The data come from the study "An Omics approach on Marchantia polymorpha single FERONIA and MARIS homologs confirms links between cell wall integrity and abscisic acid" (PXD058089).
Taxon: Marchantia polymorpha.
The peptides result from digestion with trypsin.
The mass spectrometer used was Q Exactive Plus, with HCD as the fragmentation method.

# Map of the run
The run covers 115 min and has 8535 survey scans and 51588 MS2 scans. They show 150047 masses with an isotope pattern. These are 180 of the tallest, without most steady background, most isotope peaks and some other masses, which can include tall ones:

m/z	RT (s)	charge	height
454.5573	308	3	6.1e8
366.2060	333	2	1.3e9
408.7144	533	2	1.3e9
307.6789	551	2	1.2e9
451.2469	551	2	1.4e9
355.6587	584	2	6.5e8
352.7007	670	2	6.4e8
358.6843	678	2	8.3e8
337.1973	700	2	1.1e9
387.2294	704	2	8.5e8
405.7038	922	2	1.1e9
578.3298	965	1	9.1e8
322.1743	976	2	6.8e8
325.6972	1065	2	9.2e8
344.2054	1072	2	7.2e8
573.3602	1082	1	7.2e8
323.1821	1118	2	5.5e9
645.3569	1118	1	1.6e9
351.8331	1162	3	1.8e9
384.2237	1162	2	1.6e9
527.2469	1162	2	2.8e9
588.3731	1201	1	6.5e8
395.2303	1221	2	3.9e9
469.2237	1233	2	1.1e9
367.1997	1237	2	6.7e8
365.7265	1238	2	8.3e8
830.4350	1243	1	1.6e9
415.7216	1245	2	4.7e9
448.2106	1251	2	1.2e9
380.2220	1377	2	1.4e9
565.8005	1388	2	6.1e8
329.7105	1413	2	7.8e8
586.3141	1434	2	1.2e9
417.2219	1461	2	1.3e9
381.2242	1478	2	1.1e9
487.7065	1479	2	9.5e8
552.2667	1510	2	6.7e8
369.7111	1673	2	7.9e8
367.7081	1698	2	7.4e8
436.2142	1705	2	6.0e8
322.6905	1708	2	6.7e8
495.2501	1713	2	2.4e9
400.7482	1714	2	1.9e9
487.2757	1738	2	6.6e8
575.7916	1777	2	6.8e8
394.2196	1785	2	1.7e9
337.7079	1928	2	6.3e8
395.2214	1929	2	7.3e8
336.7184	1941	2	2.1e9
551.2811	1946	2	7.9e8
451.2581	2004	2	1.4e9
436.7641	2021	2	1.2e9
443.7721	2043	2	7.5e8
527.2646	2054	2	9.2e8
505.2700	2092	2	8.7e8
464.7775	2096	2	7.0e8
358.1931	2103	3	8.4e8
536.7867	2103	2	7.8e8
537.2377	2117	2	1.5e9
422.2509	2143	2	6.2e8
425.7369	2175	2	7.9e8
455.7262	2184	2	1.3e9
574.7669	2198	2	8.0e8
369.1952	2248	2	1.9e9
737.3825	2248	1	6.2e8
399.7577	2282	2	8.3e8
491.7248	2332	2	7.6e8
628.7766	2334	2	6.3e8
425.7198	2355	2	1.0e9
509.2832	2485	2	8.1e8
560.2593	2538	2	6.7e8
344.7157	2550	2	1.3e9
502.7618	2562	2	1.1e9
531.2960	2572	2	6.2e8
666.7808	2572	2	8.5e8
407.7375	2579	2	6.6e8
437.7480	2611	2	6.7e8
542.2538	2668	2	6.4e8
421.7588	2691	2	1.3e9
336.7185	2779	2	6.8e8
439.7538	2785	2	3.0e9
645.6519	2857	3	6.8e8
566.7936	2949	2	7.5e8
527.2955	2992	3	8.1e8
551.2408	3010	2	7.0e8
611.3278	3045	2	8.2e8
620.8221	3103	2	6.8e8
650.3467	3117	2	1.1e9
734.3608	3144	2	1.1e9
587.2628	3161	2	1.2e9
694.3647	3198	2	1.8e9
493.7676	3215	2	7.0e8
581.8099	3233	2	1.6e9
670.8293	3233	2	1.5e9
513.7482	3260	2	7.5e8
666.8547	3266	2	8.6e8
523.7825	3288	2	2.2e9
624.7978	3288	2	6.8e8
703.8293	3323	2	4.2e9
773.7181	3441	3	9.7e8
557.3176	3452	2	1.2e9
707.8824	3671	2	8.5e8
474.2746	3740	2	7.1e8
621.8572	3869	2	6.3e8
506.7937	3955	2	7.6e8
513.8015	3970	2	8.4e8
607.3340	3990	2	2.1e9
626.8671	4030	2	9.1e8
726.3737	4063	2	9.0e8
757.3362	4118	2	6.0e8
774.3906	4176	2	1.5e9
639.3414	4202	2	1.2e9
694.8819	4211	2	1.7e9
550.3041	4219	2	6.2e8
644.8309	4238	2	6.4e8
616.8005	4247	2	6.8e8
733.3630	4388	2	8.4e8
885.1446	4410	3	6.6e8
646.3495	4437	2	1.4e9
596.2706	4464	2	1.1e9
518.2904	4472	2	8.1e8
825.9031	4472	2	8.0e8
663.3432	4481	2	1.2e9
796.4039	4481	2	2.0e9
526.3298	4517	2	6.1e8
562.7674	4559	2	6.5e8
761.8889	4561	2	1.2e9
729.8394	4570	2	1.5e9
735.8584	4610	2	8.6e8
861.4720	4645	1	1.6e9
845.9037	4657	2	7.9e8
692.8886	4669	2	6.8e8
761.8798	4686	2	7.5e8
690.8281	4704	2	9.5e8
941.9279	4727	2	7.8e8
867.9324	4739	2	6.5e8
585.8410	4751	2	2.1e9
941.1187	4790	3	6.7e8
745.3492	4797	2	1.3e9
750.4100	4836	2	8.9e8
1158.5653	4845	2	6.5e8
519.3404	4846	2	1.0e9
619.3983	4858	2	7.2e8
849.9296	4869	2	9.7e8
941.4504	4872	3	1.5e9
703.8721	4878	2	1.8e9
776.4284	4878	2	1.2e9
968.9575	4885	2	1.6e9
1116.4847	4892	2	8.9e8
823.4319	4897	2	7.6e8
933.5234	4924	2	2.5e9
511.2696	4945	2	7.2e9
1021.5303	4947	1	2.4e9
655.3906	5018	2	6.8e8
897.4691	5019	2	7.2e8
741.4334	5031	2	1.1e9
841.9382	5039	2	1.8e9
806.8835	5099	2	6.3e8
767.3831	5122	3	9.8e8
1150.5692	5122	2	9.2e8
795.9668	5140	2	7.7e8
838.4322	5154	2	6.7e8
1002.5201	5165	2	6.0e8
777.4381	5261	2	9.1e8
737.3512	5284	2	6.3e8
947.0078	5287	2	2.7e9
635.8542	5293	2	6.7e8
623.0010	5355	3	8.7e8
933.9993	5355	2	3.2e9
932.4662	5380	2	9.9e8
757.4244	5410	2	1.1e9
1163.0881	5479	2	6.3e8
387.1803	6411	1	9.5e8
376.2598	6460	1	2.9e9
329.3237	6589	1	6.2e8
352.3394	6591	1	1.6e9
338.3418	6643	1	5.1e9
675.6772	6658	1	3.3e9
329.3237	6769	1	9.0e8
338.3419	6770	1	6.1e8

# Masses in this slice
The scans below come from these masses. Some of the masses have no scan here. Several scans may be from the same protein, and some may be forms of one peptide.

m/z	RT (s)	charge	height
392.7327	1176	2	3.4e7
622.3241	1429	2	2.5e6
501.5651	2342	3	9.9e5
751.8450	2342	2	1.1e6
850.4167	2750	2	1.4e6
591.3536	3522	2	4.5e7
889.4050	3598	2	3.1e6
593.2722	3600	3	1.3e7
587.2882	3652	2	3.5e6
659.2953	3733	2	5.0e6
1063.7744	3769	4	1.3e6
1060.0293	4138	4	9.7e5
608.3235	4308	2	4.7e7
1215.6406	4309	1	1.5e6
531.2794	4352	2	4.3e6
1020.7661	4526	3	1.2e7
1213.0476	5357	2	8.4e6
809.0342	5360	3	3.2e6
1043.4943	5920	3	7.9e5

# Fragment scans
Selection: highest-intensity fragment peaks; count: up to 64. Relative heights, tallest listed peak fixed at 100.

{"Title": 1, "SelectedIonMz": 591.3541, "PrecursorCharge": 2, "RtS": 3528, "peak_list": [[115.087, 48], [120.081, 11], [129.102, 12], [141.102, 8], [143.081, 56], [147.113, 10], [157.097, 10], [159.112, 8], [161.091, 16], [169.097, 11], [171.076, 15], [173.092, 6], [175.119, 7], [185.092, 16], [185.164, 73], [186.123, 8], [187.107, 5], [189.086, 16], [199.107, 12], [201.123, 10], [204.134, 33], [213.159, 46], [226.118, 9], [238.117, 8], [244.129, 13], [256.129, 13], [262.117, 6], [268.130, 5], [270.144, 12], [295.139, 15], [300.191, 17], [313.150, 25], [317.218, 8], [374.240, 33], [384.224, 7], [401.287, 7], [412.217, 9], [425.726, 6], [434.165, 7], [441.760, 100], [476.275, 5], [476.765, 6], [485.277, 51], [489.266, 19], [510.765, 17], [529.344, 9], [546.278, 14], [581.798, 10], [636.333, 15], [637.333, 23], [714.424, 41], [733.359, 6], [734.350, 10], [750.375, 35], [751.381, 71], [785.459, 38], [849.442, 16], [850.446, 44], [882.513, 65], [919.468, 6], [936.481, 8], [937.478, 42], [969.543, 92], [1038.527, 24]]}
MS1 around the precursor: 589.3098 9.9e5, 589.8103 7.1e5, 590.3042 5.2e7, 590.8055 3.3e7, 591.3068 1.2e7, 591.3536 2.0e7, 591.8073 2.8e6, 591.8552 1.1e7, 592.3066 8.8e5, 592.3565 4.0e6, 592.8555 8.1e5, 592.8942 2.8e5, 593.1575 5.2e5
Call: VISPAGQQLLR
Probability correct: 99%
From: glutamate synthase (ferredoxin) (AXG93_3217s1470, A0A176VWF3)
Fragment assignments:
m/z 141.102: int. PA-CO
m/z 157.097: int. SP-CO
m/z 169.097: int. PA
m/z 175.119: y_1
m/z 185.092: int. SP
m/z 185.164: a_2
m/z 201.123: int. IS
m/z 213.159: b_2
m/z 226.118: int. PAG
m/z 238.117: int. SPA-H2O
m/z 256.129: int. SPA
m/z 300.191: b_3
m/z 313.150: int. SPAG
m/z 401.287: y_3
m/z 441.760: y_8++
m/z 476.275: y_9-H2O++
m/z 476.765: y_9-NH3++
m/z 485.277: y_9++
m/z 529.344: y_4
m/z 636.333: b_7-NH3
m/z 714.424: y_6
m/z 785.459: y_7
m/z 882.513: y_8
m/z 969.543: y_9
Further peaks fit a co-eluting peptide: AATSVNFDGLGK (2+, m/z 590.30): b_2 143.081, y_1 147.113, y_2 204.134, b_3 244.129, y_3 317.218, y_4 374.240, y_5 489.266, y_7 750.375, y_8 849.442, y_9 936.481

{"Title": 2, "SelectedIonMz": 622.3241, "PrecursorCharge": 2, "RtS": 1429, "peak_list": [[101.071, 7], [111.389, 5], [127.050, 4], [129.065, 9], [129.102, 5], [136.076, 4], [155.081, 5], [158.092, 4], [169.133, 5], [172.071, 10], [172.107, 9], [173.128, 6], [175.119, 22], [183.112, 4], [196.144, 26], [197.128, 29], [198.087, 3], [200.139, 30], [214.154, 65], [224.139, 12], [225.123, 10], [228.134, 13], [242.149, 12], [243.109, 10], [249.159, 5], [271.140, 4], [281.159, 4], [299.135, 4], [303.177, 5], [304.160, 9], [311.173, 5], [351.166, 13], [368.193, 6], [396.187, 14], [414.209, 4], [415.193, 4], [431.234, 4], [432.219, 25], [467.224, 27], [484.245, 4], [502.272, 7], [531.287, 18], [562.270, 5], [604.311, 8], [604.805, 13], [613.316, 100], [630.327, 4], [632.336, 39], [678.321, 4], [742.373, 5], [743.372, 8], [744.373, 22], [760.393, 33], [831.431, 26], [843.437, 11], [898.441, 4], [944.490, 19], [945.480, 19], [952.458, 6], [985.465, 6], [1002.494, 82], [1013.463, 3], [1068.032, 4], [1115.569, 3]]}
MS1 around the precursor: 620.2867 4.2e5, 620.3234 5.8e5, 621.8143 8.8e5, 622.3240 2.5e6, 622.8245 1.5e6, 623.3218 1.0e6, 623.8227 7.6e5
Call: QIGNAQTVQER
Probability correct: 99%
From: Replication protein A subunit (AXG93_3415s1260, A0A176WHE0)
Fragment assignments:
m/z 101.071: a_1
m/z 158.092: y_1-NH3
m/z 172.071: int. GN
m/z 175.119: y_1
m/z 200.139: int. VQ-CO
m/z 214.154: a_2
m/z 224.139: b_2-H2O
m/z 225.123: b_2-NH3
m/z 228.134: int. VQ
m/z 242.149: b_2
m/z 243.109: int. GNA
m/z 281.159: b_3-H2O
m/z 304.160: y_2
m/z 396.187: b_4-NH3
m/z 414.209: y_3-H2O
m/z 415.193: y_3-NH3
m/z 432.219: y_3
m/z 467.224: b_5-NH3
m/z 531.287: y_4
m/z 613.316: prec-H2O++
m/z 632.336: y_5
m/z 743.372: y_6-NH3
m/z 760.393: y_6
m/z 831.431: y_7
m/z 945.480: y_8
m/z 985.465: y_9-NH3
m/z 1002.494: y_9
m/z 1115.569: y_10

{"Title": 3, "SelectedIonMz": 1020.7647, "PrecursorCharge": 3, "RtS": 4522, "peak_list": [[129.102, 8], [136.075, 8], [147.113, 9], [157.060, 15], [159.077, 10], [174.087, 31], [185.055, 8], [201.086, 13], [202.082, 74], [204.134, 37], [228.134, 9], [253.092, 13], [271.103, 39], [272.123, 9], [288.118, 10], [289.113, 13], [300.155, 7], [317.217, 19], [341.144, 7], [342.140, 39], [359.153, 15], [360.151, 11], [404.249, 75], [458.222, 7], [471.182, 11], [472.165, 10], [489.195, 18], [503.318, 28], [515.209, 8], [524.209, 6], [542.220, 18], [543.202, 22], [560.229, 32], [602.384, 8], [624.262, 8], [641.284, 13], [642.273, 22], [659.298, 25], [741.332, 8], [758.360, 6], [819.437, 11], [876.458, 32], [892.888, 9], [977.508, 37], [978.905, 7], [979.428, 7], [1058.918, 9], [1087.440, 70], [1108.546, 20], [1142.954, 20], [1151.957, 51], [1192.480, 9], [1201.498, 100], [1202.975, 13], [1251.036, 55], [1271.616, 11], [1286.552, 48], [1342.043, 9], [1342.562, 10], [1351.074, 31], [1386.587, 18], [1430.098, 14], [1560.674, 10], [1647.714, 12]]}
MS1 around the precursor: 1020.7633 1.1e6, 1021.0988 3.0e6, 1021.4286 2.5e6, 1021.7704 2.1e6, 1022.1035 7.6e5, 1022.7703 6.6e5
Call: NSSAEAVVEGC[Carbamidomethyl]GDHSC[Carbamidomethyl]EYMTGGC[Carbamidomethyl]VVSLGK
Probability correct: 99%
From: glutamate synthase (ferredoxin) (AXG93_3217s1470, A0A176VWF3)
Fragment assignments:
m/z 129.102: y_1-H2O
m/z 136.075: immonium Y
m/z 147.113: y_1
m/z 159.077: int. SA
m/z 174.087: a_2
m/z 185.055: b_2-NH3
m/z 201.086: int. AE
m/z 202.082: b_2
m/z 204.134: y_2
m/z 253.092: int. DH
m/z 271.103: b_3-H2O
m/z 272.123: int. AEA
m/z 288.118: int. SAE
m/z 289.113: b_3
m/z 300.155: int. EAV
m/z 317.217: y_3
m/z 342.140: b_4-H2O
m/z 359.153: int. SAEA
m/z 360.151: b_4
m/z 404.249: y_4
m/z 471.182: b_5-H2O
m/z 472.165: b_5-NH3
m/z 489.195: b_5
m/z 503.318: y_5
m/z 542.220: b_6-H2O
m/z 543.202: b_6-NH3
m/z 560.229: b_6
m/z 602.384: y_6
m/z 641.284: b_7-H2O
m/z 642.273: b_7-NH3
m/z 659.298: b_7
m/z 741.332: b_8-NH3
m/z 758.360: b_8
m/z 819.437: y_8
m/z 876.458: y_9
m/z 892.888: y_16++
m/z 977.508: y_10
m/z 978.905: y_18++
m/z 1058.918: y_19++
m/z 1087.440: y_20++
m/z 1108.546: y_11
m/z 1142.954: y_21-H2O++
m/z 1151.957: y_21++
m/z 1192.480: y_22-H2O++
m/z 1201.498: y_22++
m/z 1251.036: y_23++
m/z 1271.616: y_12
m/z 1286.552: y_24++
m/z 1342.562: y_25-NH3++
m/z 1351.074: y_25++
m/z 1386.587: y_26++
m/z 1430.098: y_27++
m/z 1560.674: y_14
m/z 1647.714: y_15

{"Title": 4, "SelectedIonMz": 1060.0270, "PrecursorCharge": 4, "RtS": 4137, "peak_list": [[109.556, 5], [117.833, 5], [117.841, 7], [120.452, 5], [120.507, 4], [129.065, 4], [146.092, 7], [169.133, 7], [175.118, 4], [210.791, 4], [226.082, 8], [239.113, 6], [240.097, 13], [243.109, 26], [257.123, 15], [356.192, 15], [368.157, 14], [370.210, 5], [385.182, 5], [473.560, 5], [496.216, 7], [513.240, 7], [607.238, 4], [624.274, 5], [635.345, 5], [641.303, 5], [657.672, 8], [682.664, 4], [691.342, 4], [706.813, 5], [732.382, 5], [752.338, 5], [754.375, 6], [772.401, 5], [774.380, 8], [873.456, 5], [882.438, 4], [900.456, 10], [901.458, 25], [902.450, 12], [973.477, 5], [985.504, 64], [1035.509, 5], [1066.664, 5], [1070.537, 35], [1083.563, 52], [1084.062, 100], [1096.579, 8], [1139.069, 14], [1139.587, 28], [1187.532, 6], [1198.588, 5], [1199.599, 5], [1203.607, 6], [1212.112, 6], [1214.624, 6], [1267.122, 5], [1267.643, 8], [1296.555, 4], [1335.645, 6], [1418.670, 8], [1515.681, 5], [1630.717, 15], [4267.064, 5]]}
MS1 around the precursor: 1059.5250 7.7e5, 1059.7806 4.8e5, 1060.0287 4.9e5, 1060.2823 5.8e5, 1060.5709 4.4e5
Call: NQISGSTDQQQLQQQQQQPVPAPQQLHQPPSVMQQQR as its M+3 isotope
Probability correct: 45%
Also possible: NQISGSTDQQQLQQQQQ[Deamidated]QPVPAPQQLHQPPSVMQQQR as its M+2 isotope, probability 20%; NQISGSTDQQQLQQQQQQ[Deamidated]PVPAPQQLHQPPSVMQQQR as its M+2 isotope, probability 15%; other, probability 20%
From: Replication protein A subunit (AXG93_3415s1260, A0A176WHE0)
Fragment assignments (best match):
m/z 175.118: y_1
m/z 226.082: b_2-NH3
m/z 243.109: b_2
m/z 356.192: b_3
m/z 370.210: int. QQL
m/z 385.182: int. QQQ
m/z 513.240: int. QQQQ
m/z 635.345: int. PAPQQL
m/z 732.382: int. PQQLHQ
m/z 901.458: y_15++
m/z 973.477: y_8
m/z 985.504: y_17++
m/z 1070.537: y_9
m/z 1083.563: y_19++
m/z 1084.062: y_19++ iso1
m/z 1139.069: y_20-NH3++
m/z 1187.532: b_11
m/z 1198.588: y_10
m/z 1199.599: y_10 iso1
m/z 1267.122: y_22-NH3++
m/z 1335.645: y_11

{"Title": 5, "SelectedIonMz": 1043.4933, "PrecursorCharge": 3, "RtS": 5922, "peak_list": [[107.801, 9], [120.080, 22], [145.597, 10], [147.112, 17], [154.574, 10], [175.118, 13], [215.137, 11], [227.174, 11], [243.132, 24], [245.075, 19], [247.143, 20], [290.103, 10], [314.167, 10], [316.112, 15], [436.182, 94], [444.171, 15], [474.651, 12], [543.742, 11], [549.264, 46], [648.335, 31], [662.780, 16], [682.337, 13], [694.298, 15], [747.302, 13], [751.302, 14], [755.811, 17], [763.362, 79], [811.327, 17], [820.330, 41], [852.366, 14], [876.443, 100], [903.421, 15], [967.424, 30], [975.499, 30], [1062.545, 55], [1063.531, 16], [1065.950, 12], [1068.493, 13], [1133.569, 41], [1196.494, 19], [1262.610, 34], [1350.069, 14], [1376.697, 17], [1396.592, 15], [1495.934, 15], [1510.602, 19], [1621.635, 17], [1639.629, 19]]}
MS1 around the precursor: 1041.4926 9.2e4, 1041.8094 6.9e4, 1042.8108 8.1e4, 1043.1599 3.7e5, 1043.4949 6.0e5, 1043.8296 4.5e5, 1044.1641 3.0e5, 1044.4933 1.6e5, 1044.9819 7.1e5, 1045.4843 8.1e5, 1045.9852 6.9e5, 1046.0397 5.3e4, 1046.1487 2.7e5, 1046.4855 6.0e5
Call: VFSSTGDGTDTQQADELLEASVLDVLC[Carbamidomethyl]EK as its M+1 isotope
Probability correct: 99%
From: Protein MON2 homolog (Mp_6g05240, A0AAF6BNR1)
Fragment assignments:
m/z 120.080: immonium F
m/z 147.112: y_1
m/z 215.137: int. EL-CO
m/z 227.174: int. LL
m/z 243.132: int. EL
m/z 245.075: int. DE
m/z 247.143: b_2
m/z 314.167: int. LEA
m/z 316.112: int. ADE
m/z 436.182: y_3
m/z 444.171: int. QADE
m/z 549.264: y_4
m/z 648.335: y_5
m/z 694.298: b_7
m/z 763.362: y_6
m/z 852.366: b_9
m/z 876.443: y_7
m/z 975.499: y_8
m/z 1062.545: y_9
m/z 1133.569: y_10
m/z 1196.494: b_12
m/z 1262.610: y_11
m/z 1510.602: b_15
m/z 1621.635: b_16-H2O
m/z 1639.629: b_16

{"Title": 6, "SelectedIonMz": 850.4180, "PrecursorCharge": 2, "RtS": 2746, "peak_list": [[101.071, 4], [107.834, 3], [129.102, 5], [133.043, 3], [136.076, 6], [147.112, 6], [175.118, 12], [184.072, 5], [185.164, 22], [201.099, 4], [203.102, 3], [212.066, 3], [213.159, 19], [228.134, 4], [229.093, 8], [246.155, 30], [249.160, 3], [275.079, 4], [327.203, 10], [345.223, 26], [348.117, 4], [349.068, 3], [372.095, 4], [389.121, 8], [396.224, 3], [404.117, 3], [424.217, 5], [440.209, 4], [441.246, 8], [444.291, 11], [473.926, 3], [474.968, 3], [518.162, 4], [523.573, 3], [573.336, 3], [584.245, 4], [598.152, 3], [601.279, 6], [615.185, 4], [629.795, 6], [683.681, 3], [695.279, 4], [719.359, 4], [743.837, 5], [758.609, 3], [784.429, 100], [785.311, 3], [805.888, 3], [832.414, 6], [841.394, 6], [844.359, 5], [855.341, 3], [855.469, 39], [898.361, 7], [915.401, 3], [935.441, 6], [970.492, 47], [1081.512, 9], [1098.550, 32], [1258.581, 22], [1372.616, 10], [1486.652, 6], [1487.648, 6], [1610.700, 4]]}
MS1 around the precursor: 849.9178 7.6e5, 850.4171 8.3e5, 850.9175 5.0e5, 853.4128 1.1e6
Call: VLNNC[Carbamidomethyl]QDAPNEVVAR as its M+1 isotope
Probability correct: 99%
From: Protein MON2 homolog (Mp_6g05240, A0AAF6BNR1)
Fragment assignments:
m/z 101.071: immonium Q
m/z 133.043: immonium C(cam)
m/z 175.118: y_1
m/z 185.164: a_2
m/z 201.099: int. NN-CO
m/z 213.159: b_2
m/z 228.134: int. LN
m/z 229.093: int. NN
m/z 246.155: y_2
m/z 275.079: int. NC[Carbamidomethyl]
m/z 327.203: b_3
m/z 345.223: y_3
m/z 389.121: int. NNC[Carbamidomethyl]
m/z 424.217: b_4-NH3
m/z 441.246: b_4
m/z 444.291: y_4
m/z 518.162: int. NC[Carbamidomethyl]QD
m/z 573.336: y_5
m/z 584.245: b_5-NH3
m/z 601.279: b_5
m/z 629.795: y_11++
m/z 743.837: y_13++
m/z 784.429: y_7
m/z 841.394: prec-NH3++
m/z 844.359: b_7
m/z 855.469: y_8
m/z 898.361: b_8-NH3
m/z 915.401: b_8
m/z 970.492: y_9
m/z 1081.512: y_10-NH3
m/z 1098.550: y_10
m/z 1258.581: y_11
m/z 1372.616: y_12
m/z 1486.652: y_13
m/z 1487.648: y_13 iso1

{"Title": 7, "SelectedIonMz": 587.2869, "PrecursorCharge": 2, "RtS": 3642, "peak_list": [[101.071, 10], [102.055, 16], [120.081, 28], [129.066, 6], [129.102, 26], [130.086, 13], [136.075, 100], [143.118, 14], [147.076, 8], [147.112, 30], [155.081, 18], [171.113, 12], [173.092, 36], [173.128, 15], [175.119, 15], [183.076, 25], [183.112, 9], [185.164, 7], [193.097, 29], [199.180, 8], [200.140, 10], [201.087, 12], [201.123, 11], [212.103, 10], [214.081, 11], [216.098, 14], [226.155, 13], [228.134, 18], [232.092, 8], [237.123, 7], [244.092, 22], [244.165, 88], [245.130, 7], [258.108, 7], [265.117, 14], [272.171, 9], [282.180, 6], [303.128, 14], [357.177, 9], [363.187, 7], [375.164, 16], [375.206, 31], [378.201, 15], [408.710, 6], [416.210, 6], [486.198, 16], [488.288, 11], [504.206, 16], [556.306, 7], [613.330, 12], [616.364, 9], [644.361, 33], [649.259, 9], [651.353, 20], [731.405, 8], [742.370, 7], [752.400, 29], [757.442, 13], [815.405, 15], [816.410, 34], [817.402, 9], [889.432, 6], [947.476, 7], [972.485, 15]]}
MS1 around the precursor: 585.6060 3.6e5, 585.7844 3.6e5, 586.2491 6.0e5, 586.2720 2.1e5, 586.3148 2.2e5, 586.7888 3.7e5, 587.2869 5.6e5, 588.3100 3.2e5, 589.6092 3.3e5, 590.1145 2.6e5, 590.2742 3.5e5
Call: EAGYTYIMPK as its M+1 isotope
Probability correct: 99%
From: MPN domain-containing protein (AXG93_154s1090, A0A176VL14)
Fragment assignments:
m/z 101.071: int. AG-CO
m/z 102.055: a_1
m/z 129.066: int. AG
m/z 129.102: y_1-H2O
m/z 130.086: y_1-NH3
m/z 136.075: immonium Y
m/z 147.112: y_1
m/z 173.092: a_2
m/z 183.076: b_2-H2O
m/z 201.087: b_2
m/z 226.155: y_2-H2O
m/z 237.123: int. YT-CO
m/z 244.165: y_2
m/z 245.130: int. IM
m/z 258.108: b_3
m/z 265.117: int. YT
m/z 375.206: y_3
m/z 378.201: int. TYI
m/z 488.288: y_4
m/z 504.206: b_5-H2O
m/z 651.353: y_5
m/z 752.400: y_6
m/z 972.485: y_8

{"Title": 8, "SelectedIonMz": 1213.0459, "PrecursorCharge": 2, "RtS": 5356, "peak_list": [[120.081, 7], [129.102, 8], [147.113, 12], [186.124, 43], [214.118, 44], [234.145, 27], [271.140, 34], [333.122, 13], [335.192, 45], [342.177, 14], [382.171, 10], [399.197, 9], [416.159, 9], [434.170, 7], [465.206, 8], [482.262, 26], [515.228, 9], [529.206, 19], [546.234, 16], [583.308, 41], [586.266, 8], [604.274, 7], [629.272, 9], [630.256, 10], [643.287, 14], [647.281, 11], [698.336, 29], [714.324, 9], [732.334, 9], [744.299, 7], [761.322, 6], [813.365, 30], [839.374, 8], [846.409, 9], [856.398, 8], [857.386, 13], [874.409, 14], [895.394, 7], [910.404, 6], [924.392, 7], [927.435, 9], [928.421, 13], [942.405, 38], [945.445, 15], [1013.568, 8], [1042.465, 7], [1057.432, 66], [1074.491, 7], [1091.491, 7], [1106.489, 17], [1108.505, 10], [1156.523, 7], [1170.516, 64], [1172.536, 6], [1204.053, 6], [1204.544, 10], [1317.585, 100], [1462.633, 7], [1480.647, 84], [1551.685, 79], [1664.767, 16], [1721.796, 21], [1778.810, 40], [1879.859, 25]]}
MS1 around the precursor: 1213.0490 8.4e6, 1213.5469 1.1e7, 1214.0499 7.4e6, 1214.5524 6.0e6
Call: NVGAGM[Oxidation]TGGLAYFLDEDDTFTSK
Probability correct: 99%
From: glutamate synthase (ferredoxin) (AXG93_3217s1470, A0A176VWF3)
Fragment assignments:
m/z 120.081: immonium F
m/z 129.102: y_1-H2O
m/z 147.113: y_1
m/z 186.124: a_2
m/z 214.118: b_2
m/z 234.145: y_2
m/z 271.140: b_3
m/z 333.122: int. GAGM[Oxidation]
m/z 335.192: y_3
m/z 342.177: b_4
m/z 382.171: b_5-NH3
m/z 399.197: b_5
m/z 482.262: y_4
m/z 529.206: b_6-NH3
m/z 546.234: b_6
m/z 583.308: y_5
m/z 629.272: b_7-H2O
m/z 630.256: b_7-NH3
m/z 647.281: b_7
m/z 698.336: y_6
m/z 744.299: b_9-NH3
m/z 761.322: b_9
m/z 813.365: y_7
m/z 846.409: a_10
m/z 856.398: b_10-H2O
m/z 857.386: b_10-NH3
m/z 874.409: b_10
m/z 924.392: y_8-H2O
m/z 927.435: b_11-H2O
m/z 928.421: b_11-NH3
m/z 942.405: y_8
m/z 945.445: b_11
m/z 1042.465: y_19++
m/z 1057.432: y_9
m/z 1074.491: y_21-CH4SO++
m/z 1091.491: b_12-NH3
m/z 1106.489: y_21++
m/z 1108.505: b_12
m/z 1170.516: y_10
m/z 1317.585: y_11
m/z 1462.633: y_12-H2O
m/z 1480.647: y_12
m/z 1551.685: y_13
m/z 1664.767: y_14
m/z 1721.796: y_15
m/z 1778.810: y_16
m/z 1879.859: y_17

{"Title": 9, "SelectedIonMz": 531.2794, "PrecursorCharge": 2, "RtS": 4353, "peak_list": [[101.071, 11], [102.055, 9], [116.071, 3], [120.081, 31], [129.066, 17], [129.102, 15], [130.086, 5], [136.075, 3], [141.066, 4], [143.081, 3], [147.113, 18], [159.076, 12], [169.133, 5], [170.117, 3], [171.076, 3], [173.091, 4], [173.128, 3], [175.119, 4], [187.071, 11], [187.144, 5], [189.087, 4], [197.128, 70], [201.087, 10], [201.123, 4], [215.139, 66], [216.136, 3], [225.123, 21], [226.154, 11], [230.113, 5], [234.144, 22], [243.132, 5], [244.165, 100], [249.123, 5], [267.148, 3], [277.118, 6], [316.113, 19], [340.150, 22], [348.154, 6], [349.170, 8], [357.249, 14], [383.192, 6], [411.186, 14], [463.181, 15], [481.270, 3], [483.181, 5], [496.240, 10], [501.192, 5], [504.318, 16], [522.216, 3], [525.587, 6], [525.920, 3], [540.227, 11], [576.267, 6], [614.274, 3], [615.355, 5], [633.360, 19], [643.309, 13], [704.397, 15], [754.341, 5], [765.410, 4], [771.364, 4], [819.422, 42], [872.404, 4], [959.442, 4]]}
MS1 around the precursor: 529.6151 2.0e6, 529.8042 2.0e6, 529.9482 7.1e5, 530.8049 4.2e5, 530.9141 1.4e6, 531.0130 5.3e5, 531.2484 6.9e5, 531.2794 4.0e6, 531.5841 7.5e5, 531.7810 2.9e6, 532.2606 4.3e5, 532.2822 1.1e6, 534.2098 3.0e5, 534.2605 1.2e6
Call: EIDAEFLPK
Probability correct: 99%
From: CRAL-TRIO domain-containing protein (AXG93_3960s1370, A0A176VKE8)
Fragment assignments:
m/z 102.055: a_1
m/z 120.081: immonium F
m/z 129.102: y_1-H2O
m/z 130.086: y_1-NH3
m/z 147.113: y_1
m/z 159.076: int. DA-CO
m/z 173.091: int. AE-CO
m/z 187.071: int. DA
m/z 201.087: int. AE
m/z 215.139: a_2
m/z 225.123: b_2-H2O
m/z 226.154: y_2-H2O
m/z 243.132: b_2
m/z 244.165: y_2
m/z 249.123: int. EF-CO
m/z 277.118: int. EF
m/z 316.113: int. DAE
m/z 340.150: b_3-H2O
m/z 348.154: int. AEF
m/z 357.249: y_3
m/z 411.186: b_4-H2O
m/z 463.181: int. DAEF
m/z 504.318: y_4
m/z 540.227: b_5-H2O
m/z 615.355: y_5-H2O
m/z 633.360: y_5
m/z 704.397: y_6
m/z 819.422: y_7

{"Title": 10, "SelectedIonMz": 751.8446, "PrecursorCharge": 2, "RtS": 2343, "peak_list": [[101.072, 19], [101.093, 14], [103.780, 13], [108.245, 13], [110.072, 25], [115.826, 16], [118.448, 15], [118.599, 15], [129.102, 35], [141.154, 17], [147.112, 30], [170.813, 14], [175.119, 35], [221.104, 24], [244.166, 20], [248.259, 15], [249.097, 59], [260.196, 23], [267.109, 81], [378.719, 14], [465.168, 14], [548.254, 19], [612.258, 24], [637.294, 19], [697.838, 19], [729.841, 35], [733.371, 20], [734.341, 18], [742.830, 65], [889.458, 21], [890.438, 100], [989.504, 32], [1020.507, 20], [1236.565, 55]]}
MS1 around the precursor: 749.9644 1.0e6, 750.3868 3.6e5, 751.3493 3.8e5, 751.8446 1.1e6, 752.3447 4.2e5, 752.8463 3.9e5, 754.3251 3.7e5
Call: EHSEMSDEAVQLK
Probability correct: 90%
From: Protein MON2 homolog (Mp_6g05240, A0AAF6BNR1)
Fragment assignments:
m/z 101.072: immonium Q
m/z 110.072: immonium H
m/z 129.102: y_1-H2O
m/z 147.112: y_1
m/z 249.097: b_2-H2O
m/z 260.196: y_2
m/z 267.109: b_2
m/z 465.168: b_4-H2O
m/z 742.830: prec-H2O++
m/z 889.458: y_8
m/z 1020.507: y_9
m/z 1236.565: y_11

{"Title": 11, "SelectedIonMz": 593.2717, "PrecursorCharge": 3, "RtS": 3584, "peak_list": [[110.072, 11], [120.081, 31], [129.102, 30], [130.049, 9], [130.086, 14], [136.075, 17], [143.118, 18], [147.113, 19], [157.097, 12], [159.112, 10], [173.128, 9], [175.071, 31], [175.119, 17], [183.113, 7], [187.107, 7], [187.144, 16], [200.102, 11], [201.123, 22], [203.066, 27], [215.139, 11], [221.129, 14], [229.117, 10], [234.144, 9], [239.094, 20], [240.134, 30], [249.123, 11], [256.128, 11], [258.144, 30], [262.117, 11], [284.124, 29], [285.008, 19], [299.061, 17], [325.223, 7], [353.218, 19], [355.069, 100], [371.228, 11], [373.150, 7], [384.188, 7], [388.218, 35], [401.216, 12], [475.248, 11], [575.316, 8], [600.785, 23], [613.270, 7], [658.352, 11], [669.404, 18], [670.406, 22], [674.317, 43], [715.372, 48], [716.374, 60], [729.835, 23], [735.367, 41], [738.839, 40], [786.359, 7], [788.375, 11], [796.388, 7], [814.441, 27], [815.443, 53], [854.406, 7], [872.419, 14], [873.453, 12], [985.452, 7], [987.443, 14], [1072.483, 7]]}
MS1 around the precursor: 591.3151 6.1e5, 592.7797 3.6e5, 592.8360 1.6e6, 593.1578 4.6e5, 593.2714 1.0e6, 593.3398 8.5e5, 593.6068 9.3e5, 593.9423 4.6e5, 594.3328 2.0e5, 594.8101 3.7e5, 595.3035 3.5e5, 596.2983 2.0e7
Call: DSVEFNVDHPYSPGSK
Probability correct: 99%
From: GRAM domain-containing protein (AXG93_4123s1060, A0A176WL21)
Fragment assignments:
m/z 110.072: immonium H
m/z 120.081: immonium F
m/z 129.102: y_1-H2O
m/z 130.086: y_1-NH3
m/z 136.075: immonium Y
m/z 147.113: y_1
m/z 175.071: a_2
m/z 203.066: b_2
m/z 234.144: y_2
m/z 284.124: b_3-H2O
m/z 388.218: y_4
m/z 475.248: y_5
m/z 600.785: y_11++
m/z 674.317: y_12++
m/z 729.835: y_13-H2O++
m/z 735.367: y_7
m/z 738.839: y_13++
m/z 788.375: y_14++
m/z 854.406: y_8-H2O
m/z 872.419: y_8
m/z 987.443: y_9
Further peaks fit a co-eluting peptide: GVTIVGGSIPER (2+, m/z 592.84): b_2 157.097, y_1 175.119, b_3 258.144, b_4 371.228, y_3 401.216, y_6 658.352, y_7 715.372, y_8 814.441

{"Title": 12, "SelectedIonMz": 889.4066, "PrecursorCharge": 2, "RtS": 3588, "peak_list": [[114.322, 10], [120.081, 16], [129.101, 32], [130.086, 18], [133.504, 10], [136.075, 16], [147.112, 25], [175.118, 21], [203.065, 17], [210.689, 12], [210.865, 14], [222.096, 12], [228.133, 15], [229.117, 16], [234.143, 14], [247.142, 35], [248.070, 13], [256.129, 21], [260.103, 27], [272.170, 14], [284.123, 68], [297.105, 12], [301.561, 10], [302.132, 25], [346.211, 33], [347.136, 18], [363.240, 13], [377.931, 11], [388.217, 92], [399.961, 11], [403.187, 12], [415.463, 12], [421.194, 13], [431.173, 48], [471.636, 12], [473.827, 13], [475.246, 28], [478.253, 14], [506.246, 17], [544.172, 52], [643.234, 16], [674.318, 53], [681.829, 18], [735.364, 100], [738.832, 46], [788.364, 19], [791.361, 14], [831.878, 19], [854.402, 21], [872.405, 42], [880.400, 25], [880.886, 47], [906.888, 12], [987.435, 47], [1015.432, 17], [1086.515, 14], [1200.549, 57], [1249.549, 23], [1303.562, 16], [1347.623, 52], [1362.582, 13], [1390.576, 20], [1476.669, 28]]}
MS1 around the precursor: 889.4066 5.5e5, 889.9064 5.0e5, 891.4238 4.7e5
The same neutral mass as scan 11, in a different charge state and at about the same time. Recurring here: scan 11's y_4, y_5, y_7, y_8, y_9, y_12++, y_13++ and y_14++.
Call: DSVEFNVDHPYSPGSK
Probability correct: 99%
From: GRAM domain-containing protein (AXG93_4123s1060, A0A176WL21)
Fragment assignments:
m/z 120.081: immonium F
m/z 129.101: y_1-H2O
m/z 130.086: y_1-NH3
m/z 136.075: immonium Y
m/z 147.112: y_1
m/z 203.065: b_2
m/z 229.117: int. VE
m/z 234.143: y_2
m/z 284.123: b_3-H2O
m/z 302.132: b_3
m/z 388.217: y_4
m/z 431.173: b_4
m/z 475.246: y_5
m/z 674.318: y_12++
m/z 735.364: y_7
m/z 738.832: y_13++
m/z 788.364: y_14++
m/z 791.361: b_7
m/z 831.878: y_15++
m/z 854.402: y_8-H2O
m/z 872.405: y_8
m/z 880.400: prec-H2O++
m/z 880.886: prec-NH3++
m/z 987.435: y_9
m/z 1086.515: y_10
m/z 1200.549: y_11
m/z 1303.562: b_11
m/z 1347.623: y_12
m/z 1362.582: a_12
m/z 1390.576: b_12
m/z 1476.669: y_13

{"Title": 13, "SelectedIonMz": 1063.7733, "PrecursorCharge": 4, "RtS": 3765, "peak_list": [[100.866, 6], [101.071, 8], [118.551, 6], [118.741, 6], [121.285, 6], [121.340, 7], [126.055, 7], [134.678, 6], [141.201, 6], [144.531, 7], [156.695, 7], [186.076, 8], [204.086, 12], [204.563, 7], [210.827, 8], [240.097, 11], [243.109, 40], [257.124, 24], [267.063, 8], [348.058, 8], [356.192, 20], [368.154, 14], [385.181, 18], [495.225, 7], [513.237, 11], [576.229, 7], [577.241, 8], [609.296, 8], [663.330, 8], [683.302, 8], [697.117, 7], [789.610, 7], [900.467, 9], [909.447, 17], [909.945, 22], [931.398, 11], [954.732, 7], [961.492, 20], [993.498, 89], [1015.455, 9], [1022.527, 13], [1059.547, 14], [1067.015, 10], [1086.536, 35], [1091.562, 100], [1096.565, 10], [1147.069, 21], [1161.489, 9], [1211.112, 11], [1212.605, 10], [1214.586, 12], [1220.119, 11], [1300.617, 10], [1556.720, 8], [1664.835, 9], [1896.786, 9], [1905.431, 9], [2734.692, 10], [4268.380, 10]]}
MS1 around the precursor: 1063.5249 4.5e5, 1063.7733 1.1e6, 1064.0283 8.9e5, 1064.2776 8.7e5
Call: NQISGSTDQQQLQQQQQQPVPAPQQLHQPPSVM[Oxidation]QQQR as its M+2 isotope
Probability correct: 25%
Also possible: NQISGSTDQQQLQQQQQ[Deamidated]QPVPAPQQLHQPPSVM[Oxidation]QQQR as its M+1 isotope, probability 25%; NQISGSTDQQQLQQQQQQ[Deamidated]PVPAPQQLHQPPSVM[Oxidation]QQQR as its M+1 isotope, probability 20%; NQISGSTDQQQLQQQQ[Deamidated]QQPVPAPQQLHQPPSVM[Oxidation]QQQR as its M+1 isotope, probability 5%; other, probability 25%
From: Replication protein A subunit (AXG93_3415s1260, A0A176WHE0), if the peptide is right
Fragment assignments (best match):
m/z 101.071: immonium Q
m/z 243.109: b_2
m/z 257.124: int. QQ
m/z 356.192: b_3
m/z 385.181: int. QQQ
m/z 513.237: int. QQQQ
m/z 900.467: y_15-H2O++
m/z 909.447: y_15++
m/z 909.945: y_15++ iso1
m/z 931.398: b_9
m/z 993.498: y_17++
m/z 1086.536: y_9
m/z 1091.562: y_19++
m/z 1147.069: y_20-NH3++
m/z 1211.112: y_21-NH3++
m/z 1214.586: y_10
m/z 1300.617: b_12
m/z 1556.720: b_14

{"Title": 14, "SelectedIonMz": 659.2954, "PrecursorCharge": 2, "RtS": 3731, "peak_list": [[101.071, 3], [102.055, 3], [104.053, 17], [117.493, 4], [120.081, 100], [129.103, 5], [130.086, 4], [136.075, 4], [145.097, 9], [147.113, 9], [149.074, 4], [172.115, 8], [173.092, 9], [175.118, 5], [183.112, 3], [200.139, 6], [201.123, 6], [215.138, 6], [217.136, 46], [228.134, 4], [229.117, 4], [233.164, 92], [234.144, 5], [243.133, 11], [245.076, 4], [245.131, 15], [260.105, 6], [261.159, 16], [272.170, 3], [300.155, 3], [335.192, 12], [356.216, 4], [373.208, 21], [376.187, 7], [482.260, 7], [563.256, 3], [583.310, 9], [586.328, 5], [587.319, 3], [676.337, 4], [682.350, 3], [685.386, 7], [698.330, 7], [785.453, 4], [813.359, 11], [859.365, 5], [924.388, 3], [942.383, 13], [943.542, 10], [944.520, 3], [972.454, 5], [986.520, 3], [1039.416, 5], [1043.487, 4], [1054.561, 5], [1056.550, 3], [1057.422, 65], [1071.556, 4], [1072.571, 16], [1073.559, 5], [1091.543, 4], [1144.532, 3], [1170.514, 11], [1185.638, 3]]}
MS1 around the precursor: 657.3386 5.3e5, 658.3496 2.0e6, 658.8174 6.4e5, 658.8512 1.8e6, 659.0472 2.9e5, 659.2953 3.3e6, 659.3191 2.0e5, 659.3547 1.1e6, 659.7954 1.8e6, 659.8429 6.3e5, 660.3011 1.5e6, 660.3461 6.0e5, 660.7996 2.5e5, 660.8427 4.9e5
Against scan 8, this peptide measures about 1107.50 Da lighter. Shared peaks include that scan's y_2, y_3, y_4, y_5, y_6, y_7, y_9 and y_10.
Call: FLDEDDTFTSK
Probability correct: 99%
From: glutamate synthase (ferredoxin) (AXG93_3217s1470, A0A176VWF3)
Fragment assignments:
m/z 102.055: immonium E
m/z 120.081: immonium F
m/z 129.103: y_1-H2O
m/z 130.086: y_1-NH3
m/z 147.113: y_1
m/z 201.123: int. LD-CO
m/z 229.117: int. LD
m/z 233.164: a_2
m/z 234.144: y_2
m/z 245.076: int. DE
m/z 261.159: b_2
m/z 335.192: y_3
m/z 376.187: b_3
m/z 482.260: y_4
m/z 583.310: y_5
m/z 698.330: y_6
m/z 813.359: y_7
m/z 924.388: y_8-H2O
m/z 1039.416: y_9-H2O
m/z 1057.422: y_9
m/z 1170.514: y_10

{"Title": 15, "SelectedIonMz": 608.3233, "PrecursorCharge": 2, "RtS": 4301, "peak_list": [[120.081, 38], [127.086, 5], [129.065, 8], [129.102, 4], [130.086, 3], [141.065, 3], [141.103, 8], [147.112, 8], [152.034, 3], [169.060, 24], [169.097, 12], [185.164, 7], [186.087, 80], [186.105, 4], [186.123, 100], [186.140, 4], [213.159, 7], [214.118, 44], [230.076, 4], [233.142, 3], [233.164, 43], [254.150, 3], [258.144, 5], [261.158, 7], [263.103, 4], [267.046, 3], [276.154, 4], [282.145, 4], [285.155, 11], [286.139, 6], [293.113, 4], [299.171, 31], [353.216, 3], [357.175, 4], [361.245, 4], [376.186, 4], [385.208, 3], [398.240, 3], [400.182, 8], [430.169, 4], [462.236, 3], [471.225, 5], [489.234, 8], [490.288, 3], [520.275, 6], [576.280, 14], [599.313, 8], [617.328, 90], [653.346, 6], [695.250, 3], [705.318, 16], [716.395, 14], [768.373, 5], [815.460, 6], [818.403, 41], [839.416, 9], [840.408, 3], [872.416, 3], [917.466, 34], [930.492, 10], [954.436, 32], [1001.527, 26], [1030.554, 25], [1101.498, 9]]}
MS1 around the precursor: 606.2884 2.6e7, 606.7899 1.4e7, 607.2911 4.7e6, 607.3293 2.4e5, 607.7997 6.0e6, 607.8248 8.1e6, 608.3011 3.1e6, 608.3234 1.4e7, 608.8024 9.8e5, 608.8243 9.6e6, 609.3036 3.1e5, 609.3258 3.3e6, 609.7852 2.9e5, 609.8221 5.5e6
Call: GQLVLENWEK
Probability correct: 99%
From: glutamate synthase (ferredoxin) (AXG93_3217s1470, A0A176VWF3)
Fragment assignments:
m/z 129.102: y_1-H2O
m/z 130.086: y_1-NH3
m/z 147.112: y_1
m/z 169.060: b_2-NH3
m/z 186.087: b_2
m/z 258.144: y_2-H2O
m/z 276.154: y_2
m/z 282.145: b_3-NH3
m/z 299.171: b_3
m/z 357.175: int. LEN
m/z 398.240: b_4
m/z 430.169: int. ENW
m/z 462.236: y_3
m/z 576.280: y_4
m/z 599.313: prec-H2O++
m/z 705.318: y_5
m/z 818.403: y_6
m/z 917.466: y_7
m/z 1030.554: y_8

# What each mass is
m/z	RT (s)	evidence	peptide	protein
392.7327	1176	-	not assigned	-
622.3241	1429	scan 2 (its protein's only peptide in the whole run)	QIGNAQTVQER	Replication protein A subunit (A0A176WHE0) (rests on one peptide)
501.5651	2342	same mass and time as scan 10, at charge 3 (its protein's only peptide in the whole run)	EHSEMSDEAVQLK	Protein MON2 homolog (A0AAF6BNR1) (rests on one peptide)
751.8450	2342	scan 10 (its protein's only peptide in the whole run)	EHSEMSDEAVQLK	Protein MON2 homolog (A0AAF6BNR1) (rests on one peptide)
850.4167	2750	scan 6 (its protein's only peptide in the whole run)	VLNNC[Carbamidomethyl]QDAPNEVVAR as its M+1 isotope	Protein MON2 homolog (A0AAF6BNR1) (rests on one peptide)
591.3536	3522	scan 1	VISPAGQQLLR	glutamate synthase (ferredoxin) (A0A176VWF3)
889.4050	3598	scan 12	DSVEFNVDHPYSPGSK	GRAM domain-containing protein (A0A176WL21)
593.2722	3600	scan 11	DSVEFNVDHPYSPGSK	GRAM domain-containing protein (A0A176WL21)
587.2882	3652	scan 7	EAGYTYIMPK as its M+1 isotope	MPN domain-containing protein (A0A176VL14)
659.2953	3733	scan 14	FLDEDDTFTSK	glutamate synthase (ferredoxin) (A0A176VWF3)
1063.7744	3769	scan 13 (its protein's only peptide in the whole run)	NQISGSTDQQQLQQQQQQPVPAPQQLHQPPSVM[Oxidation]QQQR as its M+2 isotope (only a guess)	Replication protein A subunit (A0A176WHE0), if the peptide is right (rests on one peptide)
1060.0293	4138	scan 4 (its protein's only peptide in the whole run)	NQISGSTDQQQLQQQQQQPVPAPQQLHQPPSVMQQQR as its M+3 isotope (uncertain)	Replication protein A subunit (A0A176WHE0) (rests on one peptide)
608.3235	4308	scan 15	GQLVLENWEK	glutamate synthase (ferredoxin) (A0A176VWF3)
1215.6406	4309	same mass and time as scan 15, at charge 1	GQLVLENWEK	glutamate synthase (ferredoxin) (A0A176VWF3)
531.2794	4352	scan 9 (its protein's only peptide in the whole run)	EIDAEFLPK	CRAL-TRIO domain-containing protein (A0A176VKE8) (rests on one peptide)
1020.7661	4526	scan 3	NSSAEAVVEGC[Carbamidomethyl]GDHSC[Carbamidomethyl]EYMTGGC[Carbamidomethyl]VVSLGK	glutamate synthase (ferredoxin) (A0A176VWF3)
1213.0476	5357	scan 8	NVGAGM[Oxidation]TGGLAYFLDEDDTFTSK	glutamate synthase (ferredoxin) (A0A176VWF3)
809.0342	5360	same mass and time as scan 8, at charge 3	NVGAGM[Oxidation]TGGLAYFLDEDDTFTSK	glutamate synthase (ferredoxin) (A0A176VWF3)
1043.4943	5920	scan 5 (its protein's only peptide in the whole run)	VFSSTGDGTDTQQADELLEASVLDVLC[Carbamidomethyl]EK as its M+1 isotope	Protein MON2 homolog (A0AAF6BNR1) (rests on one peptide)

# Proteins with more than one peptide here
- Scans 1, 3, 8, 14 and 15: 5 peptides of glutamate synthase (ferredoxin) (AXG93_3217s1470, A0A176VWF3). These scans cover residues 1507-1535, 1539-1561, 1572-1582 and 1597-1606 of its 1641 residues.
- Scans 2 and 4: 2 peptides of Replication protein A subunit (AXG93_3415s1260, A0A176WHE0). These scans cover residues 123-133 and 204-240 of its 974 residues. Scan 13 may belong here too.
- Scans 5, 6 and 10: 3 peptides of Protein MON2 homolog (Mp_6g05240, A0AAF6BNR1). These scans cover residues 97-109 and 1505-1548 of its 1737 residues.